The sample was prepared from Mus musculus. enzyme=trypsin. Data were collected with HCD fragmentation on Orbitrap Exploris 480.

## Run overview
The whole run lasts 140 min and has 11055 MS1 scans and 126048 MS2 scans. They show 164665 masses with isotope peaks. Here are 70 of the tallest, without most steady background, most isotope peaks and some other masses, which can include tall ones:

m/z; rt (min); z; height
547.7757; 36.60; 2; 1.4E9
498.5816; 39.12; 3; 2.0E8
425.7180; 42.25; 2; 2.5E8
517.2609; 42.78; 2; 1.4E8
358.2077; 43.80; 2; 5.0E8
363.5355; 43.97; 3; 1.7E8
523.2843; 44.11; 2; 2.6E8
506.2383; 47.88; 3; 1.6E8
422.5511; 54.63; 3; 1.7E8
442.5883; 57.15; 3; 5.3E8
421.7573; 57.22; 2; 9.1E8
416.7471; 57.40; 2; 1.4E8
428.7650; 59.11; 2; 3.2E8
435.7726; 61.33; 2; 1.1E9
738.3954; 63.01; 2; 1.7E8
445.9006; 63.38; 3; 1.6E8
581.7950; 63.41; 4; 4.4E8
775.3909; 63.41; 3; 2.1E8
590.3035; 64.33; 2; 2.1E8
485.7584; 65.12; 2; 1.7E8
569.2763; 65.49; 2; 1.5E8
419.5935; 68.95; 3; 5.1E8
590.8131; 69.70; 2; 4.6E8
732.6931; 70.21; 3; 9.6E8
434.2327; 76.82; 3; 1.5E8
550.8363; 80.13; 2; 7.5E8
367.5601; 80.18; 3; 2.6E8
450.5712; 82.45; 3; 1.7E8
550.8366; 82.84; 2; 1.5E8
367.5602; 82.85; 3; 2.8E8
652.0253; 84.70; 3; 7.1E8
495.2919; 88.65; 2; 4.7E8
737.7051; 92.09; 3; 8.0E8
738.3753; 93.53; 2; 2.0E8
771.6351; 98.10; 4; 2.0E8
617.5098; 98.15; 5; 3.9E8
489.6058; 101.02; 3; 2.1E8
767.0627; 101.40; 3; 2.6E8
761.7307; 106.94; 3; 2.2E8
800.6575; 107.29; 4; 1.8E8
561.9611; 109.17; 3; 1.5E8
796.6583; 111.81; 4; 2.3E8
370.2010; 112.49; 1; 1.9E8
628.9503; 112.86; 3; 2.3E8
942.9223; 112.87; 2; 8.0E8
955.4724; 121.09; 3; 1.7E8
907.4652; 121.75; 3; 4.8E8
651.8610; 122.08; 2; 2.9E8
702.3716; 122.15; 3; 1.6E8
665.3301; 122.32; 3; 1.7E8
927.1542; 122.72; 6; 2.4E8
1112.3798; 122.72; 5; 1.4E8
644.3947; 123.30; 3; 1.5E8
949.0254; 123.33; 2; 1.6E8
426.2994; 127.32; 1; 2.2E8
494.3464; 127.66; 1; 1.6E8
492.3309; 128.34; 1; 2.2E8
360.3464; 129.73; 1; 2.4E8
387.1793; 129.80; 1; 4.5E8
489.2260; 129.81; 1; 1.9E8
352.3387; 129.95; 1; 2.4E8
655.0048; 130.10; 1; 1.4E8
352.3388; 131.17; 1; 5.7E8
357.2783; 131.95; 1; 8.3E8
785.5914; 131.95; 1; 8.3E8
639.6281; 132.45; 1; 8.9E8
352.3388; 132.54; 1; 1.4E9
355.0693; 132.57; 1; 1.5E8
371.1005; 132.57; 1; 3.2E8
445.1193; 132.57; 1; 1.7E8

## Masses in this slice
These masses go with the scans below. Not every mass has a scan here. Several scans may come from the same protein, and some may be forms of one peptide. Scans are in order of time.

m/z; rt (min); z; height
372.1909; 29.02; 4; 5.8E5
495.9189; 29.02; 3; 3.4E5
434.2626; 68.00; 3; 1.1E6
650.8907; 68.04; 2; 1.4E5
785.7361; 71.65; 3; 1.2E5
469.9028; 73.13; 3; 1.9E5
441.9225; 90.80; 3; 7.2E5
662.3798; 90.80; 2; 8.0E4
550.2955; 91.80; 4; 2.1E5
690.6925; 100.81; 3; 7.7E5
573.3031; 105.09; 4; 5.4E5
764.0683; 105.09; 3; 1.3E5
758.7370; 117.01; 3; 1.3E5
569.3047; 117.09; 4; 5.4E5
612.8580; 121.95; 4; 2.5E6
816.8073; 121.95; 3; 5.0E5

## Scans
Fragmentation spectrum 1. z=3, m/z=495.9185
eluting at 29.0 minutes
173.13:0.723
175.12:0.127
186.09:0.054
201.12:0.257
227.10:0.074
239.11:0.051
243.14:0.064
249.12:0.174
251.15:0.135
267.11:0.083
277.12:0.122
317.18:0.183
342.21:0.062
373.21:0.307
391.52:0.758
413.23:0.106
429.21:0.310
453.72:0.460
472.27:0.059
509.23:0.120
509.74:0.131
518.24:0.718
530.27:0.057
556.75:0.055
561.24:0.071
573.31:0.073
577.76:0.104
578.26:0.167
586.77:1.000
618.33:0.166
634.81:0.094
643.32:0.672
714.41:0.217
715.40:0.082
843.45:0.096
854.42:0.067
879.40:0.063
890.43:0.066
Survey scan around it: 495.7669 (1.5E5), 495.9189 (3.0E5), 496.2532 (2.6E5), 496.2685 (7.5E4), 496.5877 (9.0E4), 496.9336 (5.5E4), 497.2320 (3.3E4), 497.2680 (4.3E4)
Sequences that fit:
  SLLHEGSESTNRR - 99%
Identified fragments:
  175.12 y_1+
  317.18 y_5++
  453.72 y_8++
  518.24 y_9++
  586.77 y_10++
  391.52 y_10+++
  643.32 y_11++
  429.21 y_11+++
  201.12 b_2+
  578.26 b_11++
  509.23 y_9-H2O++
  577.76 y_10-H2O++
  634.81 y_11-NH3++
  173.13 a_2+
  239.11 internal HE-CO
  251.15 internal LH
  267.11 internal HE

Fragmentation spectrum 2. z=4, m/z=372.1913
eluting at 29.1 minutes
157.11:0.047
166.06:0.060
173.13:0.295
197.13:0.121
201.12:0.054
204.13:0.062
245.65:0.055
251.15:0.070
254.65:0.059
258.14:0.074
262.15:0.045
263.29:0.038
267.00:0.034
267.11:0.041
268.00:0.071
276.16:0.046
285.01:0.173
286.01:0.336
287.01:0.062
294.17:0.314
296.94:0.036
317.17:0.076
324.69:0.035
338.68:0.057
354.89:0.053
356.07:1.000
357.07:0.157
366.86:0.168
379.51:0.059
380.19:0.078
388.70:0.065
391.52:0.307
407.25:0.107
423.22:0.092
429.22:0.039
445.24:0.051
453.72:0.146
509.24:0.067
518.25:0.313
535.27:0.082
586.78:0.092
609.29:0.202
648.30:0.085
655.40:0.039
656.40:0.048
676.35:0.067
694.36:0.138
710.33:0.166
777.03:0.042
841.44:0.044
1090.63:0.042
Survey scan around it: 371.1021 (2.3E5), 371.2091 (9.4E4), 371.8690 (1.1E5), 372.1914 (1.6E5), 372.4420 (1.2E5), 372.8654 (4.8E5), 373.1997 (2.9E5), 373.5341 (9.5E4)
The same neutral mass as scan 1, at another charge and at about the same time. The peaks in common include scan 1's b_2+, y_5++, y_8++, y_9++, y_10++, y_10+++ and y_11+++.
Sequences that fit:
  SLLHEGSESTNRR - 90%
Identified fragments:
  317.17 y_5++
  453.72 y_8++
  518.25 y_9++
  586.78 y_10++
  391.52 y_10+++
  429.22 y_11+++
  201.12 b_2+
  157.11 y_1-H2O+
  509.24 y_9-H2O++
  173.13 a_2+

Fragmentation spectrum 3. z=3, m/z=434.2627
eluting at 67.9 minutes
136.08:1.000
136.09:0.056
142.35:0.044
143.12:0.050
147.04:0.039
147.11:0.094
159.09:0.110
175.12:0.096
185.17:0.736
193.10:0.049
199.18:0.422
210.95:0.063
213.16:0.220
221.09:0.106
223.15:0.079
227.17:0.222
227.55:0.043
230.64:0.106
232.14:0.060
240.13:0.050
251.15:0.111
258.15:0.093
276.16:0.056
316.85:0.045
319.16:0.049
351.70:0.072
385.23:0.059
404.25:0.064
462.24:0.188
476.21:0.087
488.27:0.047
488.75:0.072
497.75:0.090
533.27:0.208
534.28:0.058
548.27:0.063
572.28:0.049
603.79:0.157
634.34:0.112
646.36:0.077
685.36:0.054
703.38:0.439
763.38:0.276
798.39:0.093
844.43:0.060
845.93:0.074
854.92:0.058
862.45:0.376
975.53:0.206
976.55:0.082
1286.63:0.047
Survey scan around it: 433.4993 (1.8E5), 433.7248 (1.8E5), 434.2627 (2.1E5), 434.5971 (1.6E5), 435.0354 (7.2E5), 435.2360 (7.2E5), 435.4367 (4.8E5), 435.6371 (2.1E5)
Sequences that fit:
  LVILVETEKEK - 99%
Identified fragments:
  147.11 y_1+
  276.16 y_2+
  404.25 y_3+
  634.34 y_5+
  763.38 y_6+
  862.45 y_7+
  975.53 y_8+
  488.27 y_8++
  213.16 b_2+
  258.15 y_2-H2O+
  844.43 y_7-H2O+
  185.17 a_2+

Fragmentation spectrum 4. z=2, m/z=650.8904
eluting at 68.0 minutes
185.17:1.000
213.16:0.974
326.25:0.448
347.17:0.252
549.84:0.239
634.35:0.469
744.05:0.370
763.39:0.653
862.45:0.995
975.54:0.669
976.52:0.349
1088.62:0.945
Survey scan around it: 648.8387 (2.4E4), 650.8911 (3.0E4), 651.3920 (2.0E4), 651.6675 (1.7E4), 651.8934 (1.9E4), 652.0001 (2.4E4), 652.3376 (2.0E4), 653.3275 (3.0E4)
Same neutral mass as scan 3, at another charge and at about the same time. Shared peaks include scan 3's b_2+, y_5+, y_6+, y_7+ and y_8+.
Sequences that fit:
  LVILVETEKEK - 99%
Identified fragments:
  634.35 y_5+
  763.39 y_6+
  862.45 y_7+
  975.54 y_8+
  1088.62 y_9+
  213.16 b_2+
  326.25 b_3+
  185.17 a_2+

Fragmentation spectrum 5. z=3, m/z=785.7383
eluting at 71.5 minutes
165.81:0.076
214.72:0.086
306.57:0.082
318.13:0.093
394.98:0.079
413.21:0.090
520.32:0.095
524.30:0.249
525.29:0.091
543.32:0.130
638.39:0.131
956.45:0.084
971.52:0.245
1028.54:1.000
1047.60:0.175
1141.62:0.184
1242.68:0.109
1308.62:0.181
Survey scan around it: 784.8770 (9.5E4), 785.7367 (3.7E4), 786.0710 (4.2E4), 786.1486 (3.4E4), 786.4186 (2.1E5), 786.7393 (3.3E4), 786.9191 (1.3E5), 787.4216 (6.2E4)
Sequences that fit:
  DSSLGPGRGEGPPTPPSQPPLSPK - 60%
Identified fragments:
  638.39 y_6+
  524.30 y_10++
  956.45 b_10+
  1308.62 b_14+

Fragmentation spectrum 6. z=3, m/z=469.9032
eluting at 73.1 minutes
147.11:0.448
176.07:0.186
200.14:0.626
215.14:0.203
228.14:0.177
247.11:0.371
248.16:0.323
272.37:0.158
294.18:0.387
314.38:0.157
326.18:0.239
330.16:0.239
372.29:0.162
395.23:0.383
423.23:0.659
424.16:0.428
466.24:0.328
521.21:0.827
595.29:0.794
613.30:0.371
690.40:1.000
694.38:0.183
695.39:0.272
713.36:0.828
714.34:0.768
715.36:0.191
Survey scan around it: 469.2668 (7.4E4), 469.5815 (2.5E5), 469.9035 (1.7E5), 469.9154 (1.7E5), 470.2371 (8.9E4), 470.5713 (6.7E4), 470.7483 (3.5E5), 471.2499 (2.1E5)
Sequences that fit:
  HSLQEVTSMTFK - 99%
Identified fragments:
  147.11 y_1+
  294.18 y_2+
  395.23 y_3+
  613.30 y_5+
  714.34 y_6+
  466.24 b_4+
  595.29 b_5+

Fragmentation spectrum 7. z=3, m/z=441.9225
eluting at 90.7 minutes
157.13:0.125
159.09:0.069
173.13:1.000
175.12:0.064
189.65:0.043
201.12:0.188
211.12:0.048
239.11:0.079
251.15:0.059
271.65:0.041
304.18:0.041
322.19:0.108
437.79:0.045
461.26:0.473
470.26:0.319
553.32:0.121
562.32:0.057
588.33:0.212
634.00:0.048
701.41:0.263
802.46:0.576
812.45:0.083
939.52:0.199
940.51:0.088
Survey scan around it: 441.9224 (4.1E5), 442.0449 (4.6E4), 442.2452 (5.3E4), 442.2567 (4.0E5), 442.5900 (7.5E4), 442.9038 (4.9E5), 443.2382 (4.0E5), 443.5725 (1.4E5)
Sequences that fit:
  TVAIHTLWNIR - 99%
Identified fragments:
  175.12 y_1+
  588.33 y_4+
  701.41 y_5+
  802.46 y_6+
  939.52 y_7+
  470.26 y_7++
  562.32 y_9++
  201.12 b_2+
  461.26 y_7-H2O++
  553.32 y_9-H2O++
  173.13 a_2+
  211.12 internal HT-CO
  239.11 internal HT
  251.15 internal IH
  322.19 internal AIH
  159.09 immonium W

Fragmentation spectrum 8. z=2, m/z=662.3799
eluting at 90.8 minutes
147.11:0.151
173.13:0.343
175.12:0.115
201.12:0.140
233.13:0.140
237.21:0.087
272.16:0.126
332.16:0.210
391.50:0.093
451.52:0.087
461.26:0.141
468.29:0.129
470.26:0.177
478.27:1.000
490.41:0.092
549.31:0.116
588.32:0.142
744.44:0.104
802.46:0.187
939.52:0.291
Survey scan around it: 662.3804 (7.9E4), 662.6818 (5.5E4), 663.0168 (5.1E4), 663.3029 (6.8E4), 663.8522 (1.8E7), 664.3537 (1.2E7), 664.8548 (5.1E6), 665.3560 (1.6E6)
The same neutral mass as scan 7, in a different charge state and at about the same time. Shared peaks include that scan's b_2+, y_1+, y_4+, y_6+, y_7+ and y_7++.
Sequences that fit:
  TVAIHTLWNIR - 99%
Identified fragments:
  175.12 y_1+
  588.32 y_4+
  802.46 y_6+
  939.52 y_7+
  470.26 y_7++
  201.12 b_2+
  272.16 b_3+
  461.26 y_7-H2O++
  173.13 a_2+

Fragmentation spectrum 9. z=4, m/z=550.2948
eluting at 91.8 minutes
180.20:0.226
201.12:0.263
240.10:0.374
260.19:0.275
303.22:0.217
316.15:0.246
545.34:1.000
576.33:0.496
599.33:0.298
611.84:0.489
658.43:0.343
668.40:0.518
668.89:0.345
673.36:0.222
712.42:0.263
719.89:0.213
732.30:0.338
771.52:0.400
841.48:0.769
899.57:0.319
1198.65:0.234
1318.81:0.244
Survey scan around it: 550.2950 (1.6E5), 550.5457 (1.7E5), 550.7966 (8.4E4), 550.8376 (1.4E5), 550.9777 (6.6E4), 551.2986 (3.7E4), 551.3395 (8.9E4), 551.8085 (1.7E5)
Sequences that fit:
  QQQYSDLLAHDQLLLERK - 90%
Identified fragments:
  303.22 y_2+
  545.34 y_4+
  658.43 y_5+
  771.52 y_6+
  899.57 y_7+
  576.33 y_9++
  611.84 y_10++
  668.40 y_11++
  240.10 b_2-NH3+
  732.30 b_6-H2O+

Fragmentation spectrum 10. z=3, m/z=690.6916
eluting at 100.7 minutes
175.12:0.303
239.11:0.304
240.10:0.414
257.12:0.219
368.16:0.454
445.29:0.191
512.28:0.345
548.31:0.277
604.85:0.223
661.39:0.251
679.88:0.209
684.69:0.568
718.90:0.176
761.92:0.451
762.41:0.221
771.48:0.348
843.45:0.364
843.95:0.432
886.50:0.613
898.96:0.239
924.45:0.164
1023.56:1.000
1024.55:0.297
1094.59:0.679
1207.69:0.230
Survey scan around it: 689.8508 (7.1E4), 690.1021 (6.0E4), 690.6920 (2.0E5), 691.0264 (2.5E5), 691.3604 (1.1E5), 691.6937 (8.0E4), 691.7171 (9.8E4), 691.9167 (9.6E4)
Against scan 9, this peptide measures about 128.10 Da lighter. Moved by the same mass, divided by the ion's charge: that scan's y_2+ to 175.12 (y_1+ here), y_7+ to 771.48 (y_6+ here), y_9++ to 512.28 (y_8++ here).
Sequences that fit:
  QQQYSDLLAHDQLLLER - 99%
Identified fragments:
  175.12 y_1+
  771.48 y_6+
  886.50 y_7+
  1023.56 y_8+
  512.28 y_8++
  1094.59 y_9+
  1207.69 y_10+
  761.92 y_13++
  843.45 y_14++
  257.12 b_2+
  898.96 y_15-NH3++
  239.11 b_2-H2O+
  240.10 b_2-NH3+
  368.16 b_3-NH3+
  684.69 parent-H2O+++
  843.95 y_14++ M+1

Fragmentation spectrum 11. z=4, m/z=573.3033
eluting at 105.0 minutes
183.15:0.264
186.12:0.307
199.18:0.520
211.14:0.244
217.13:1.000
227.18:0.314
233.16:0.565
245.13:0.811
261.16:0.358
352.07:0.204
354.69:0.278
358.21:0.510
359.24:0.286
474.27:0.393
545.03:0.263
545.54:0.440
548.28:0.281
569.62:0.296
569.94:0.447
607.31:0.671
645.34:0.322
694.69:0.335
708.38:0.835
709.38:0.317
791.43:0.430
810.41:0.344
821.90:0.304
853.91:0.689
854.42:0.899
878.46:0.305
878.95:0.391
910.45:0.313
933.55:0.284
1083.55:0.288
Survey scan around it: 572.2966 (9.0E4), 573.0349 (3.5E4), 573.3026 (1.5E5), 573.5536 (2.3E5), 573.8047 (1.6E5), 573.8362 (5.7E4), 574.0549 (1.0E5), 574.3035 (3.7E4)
Sequences that fit:
  IPFLLSGTSYKDLM[Oxidation]PHDLAR - 90%
Identified fragments:
  359.24 y_3+
  474.27 y_4+
  708.38 y_6+
  354.69 y_6++
  810.41 y_14++
  853.91 y_15++
  569.62 y_15+++
  910.45 y_16++
  607.31 y_16+++
  545.03 y_19++++
  211.14 b_2+
  358.21 b_3+
  709.38 b_13-H2O++
  183.15 a_2+
  854.42 y_15++ M+1

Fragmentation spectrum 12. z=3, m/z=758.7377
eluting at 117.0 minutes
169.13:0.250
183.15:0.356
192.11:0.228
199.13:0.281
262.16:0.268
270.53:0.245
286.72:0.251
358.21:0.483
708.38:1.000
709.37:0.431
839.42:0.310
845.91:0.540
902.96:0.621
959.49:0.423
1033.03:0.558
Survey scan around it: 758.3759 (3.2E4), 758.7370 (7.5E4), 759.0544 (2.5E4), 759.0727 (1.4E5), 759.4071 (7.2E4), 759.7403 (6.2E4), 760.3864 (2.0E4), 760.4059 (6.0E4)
Against scan 11, this peptide measures about 15.99 Da lighter. Shared peaks include scan 11's b_3+ and y_6+. Moved by the same mass, divided by the ion's charge: that scan's y_15++ to 845.91.
Sequences that fit:
  IPFLLSGTSYKDLMPHDLAR - 60%
Identified fragments:
  708.38 y_6+
  839.42 y_7+
  845.91 y_15++
  358.21 b_3+
  183.15 a_2+

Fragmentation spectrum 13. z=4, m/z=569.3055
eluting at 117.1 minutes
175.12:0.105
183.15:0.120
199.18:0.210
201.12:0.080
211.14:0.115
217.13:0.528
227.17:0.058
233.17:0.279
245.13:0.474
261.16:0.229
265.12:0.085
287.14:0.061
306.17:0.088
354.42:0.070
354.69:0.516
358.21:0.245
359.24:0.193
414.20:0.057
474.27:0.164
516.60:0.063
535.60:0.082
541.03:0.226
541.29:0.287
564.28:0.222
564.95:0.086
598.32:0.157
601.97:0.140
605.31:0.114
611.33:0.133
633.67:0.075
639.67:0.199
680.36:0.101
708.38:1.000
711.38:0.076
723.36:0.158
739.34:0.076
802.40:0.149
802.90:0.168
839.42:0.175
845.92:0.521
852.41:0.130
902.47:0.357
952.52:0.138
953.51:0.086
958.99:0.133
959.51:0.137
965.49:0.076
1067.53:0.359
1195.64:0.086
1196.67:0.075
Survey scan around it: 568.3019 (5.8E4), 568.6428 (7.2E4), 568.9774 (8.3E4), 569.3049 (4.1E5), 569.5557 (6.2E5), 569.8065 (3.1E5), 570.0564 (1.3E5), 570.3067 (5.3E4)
Against scan 11, this peptide measures about 15.99 Da lighter. Recurring here: that scan's b_2+, b_3+, y_3+, y_4+, y_6+ and y_6++. Moved by the same mass, divided by the ion's charge: scan 11's y_14++ to 802.40, y_15++ to 845.92, y_15+++ to 564.28, y_16++ to 902.47, y_16+++ to 601.97.
Sequences that fit:
  IPFLLSGTSYKDLMPHDLAR - 99%
Identified fragments:
  175.12 y_1+
  359.24 y_3+
  474.27 y_4+
  611.33 y_5+
  306.17 y_5++
  708.38 y_6+
  354.69 y_6++
  839.42 y_7+
  952.52 y_8+
  1067.53 y_9+
  1195.64 y_10+
  598.32 y_10++
  723.36 y_12++
  802.40 y_14++
  845.92 y_15++
  564.28 y_15+++
  902.47 y_16++
  601.97 y_16+++
  958.99 y_17++
  639.67 y_17+++
  541.03 y_19++++
  211.14 b_2+
  358.21 b_3+
  183.15 a_2+
  199.18 internal LL-CO
  201.12 internal LS
  217.13 internal PF-CO
  227.17 internal LL
  233.17 internal FL-CO
  245.13 internal PF
  261.16 internal FL
  541.29 y_19++++ M+1
  802.90 y_14++ M+1

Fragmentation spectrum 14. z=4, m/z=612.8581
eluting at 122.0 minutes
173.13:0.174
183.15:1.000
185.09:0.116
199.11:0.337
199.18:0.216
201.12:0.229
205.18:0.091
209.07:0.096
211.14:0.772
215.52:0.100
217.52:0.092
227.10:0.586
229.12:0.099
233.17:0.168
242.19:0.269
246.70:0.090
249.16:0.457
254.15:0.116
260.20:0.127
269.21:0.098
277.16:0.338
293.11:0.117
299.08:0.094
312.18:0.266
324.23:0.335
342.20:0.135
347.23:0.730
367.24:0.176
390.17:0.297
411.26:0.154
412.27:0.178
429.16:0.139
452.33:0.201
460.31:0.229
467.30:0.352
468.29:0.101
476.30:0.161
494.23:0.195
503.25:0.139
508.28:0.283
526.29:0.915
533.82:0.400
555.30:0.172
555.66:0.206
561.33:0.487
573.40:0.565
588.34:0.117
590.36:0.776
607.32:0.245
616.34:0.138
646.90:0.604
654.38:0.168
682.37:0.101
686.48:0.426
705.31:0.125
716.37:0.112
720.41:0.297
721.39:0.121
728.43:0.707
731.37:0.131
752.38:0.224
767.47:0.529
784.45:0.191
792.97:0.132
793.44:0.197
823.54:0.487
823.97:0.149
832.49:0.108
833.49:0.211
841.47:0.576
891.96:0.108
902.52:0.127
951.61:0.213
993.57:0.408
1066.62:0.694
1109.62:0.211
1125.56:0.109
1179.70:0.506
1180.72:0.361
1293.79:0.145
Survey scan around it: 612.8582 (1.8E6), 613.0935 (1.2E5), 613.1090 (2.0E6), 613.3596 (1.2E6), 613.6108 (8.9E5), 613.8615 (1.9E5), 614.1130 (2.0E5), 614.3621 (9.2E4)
Sequences that fit:
  LKPIISDPEYLLDQHILISIK - 99%
Identified fragments:
  260.20 y_2+
  347.23 y_3+
  460.31 y_4+
  573.40 y_5+
  686.48 y_6+
  823.54 y_7+
  412.27 y_7++
  951.61 y_8+
  476.30 y_8++
  1066.62 y_9+
  533.82 y_9++
  1179.70 y_10+
  590.36 y_10++
  646.90 y_11++
  728.43 y_12++
  841.47 y_14++
  561.33 y_14+++
  242.19 b_2+
  452.33 b_4+
  767.47 b_7+
  993.57 b_9+
  467.30 y_8-H2O++
  784.45 y_13-NH3++
  832.49 y_14-H2O++
  173.13 internal IS-CO
  183.15 internal PI-CO
  199.11 internal PE-CO
  201.12 internal IS
  211.14 internal PI
  227.10 internal PE
  229.12 internal LD
  249.16 internal YL-CO
  277.16 internal YL
  293.11 internal EY
  324.23 internal PII
  342.20 internal LLD
  390.17 internal PEY
  411.26 internal PIIS
  429.16 internal SDPE
  494.23 internal LDQH
  503.25 internal PEYL
  526.29 internal PIISD
  616.34 internal PEYLL

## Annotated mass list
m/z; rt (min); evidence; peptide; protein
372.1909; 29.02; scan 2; SLLHEGSESTNRR; Inpp5d
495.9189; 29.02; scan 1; SLLHEGSESTNRR; Inpp5d
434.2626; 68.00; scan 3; LVILVETEKEK; Inpp5d
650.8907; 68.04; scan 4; LVILVETEKEK; Inpp5d
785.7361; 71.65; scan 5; DSSLGPGRGEGPPTPPSQPPLSPK (uncertain); Inpp5d, if the peptide is right
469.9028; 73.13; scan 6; HSLQEVTSMTFK; Inpp5d
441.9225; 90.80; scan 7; TVAIHTLWNIR; Inpp5d
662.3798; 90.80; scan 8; TVAIHTLWNIR; Inpp5d
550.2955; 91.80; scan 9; QQQYSDLLAHDQLLLERK; Inpp5d
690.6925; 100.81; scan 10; QQQYSDLLAHDQLLLER; Inpp5d
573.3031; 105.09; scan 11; IPFLLSGTSYKDLM[Oxidation]PHDLAR; Hadhb
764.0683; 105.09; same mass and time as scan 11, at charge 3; IPFLLSGTSYKDLM[Oxidation]PHDLAR; Hadhb
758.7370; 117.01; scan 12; IPFLLSGTSYKDLMPHDLAR (uncertain); Hadhb, if the peptide is right
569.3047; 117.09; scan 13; IPFLLSGTSYKDLMPHDLAR; Hadhb
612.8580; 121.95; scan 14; LKPIISDPEYLLDQHILISIK; Inpp5d
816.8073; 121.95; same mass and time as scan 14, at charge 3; LKPIISDPEYLLDQHILISIK; Inpp5d

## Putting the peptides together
- Scans 1, 2, 3, 4, 6, 7, 8, 9, 10 and 14: 7 peptides of Phosphatidylinositol 3,4,5-trisphosphate 5-phosphatase 1 (Inpp5d, Q9ES52). These scans cover residues 284-296, 360-370, 470-492, 611-628 and 790-810 of its 1191 residues. Scan 5 may belong here too.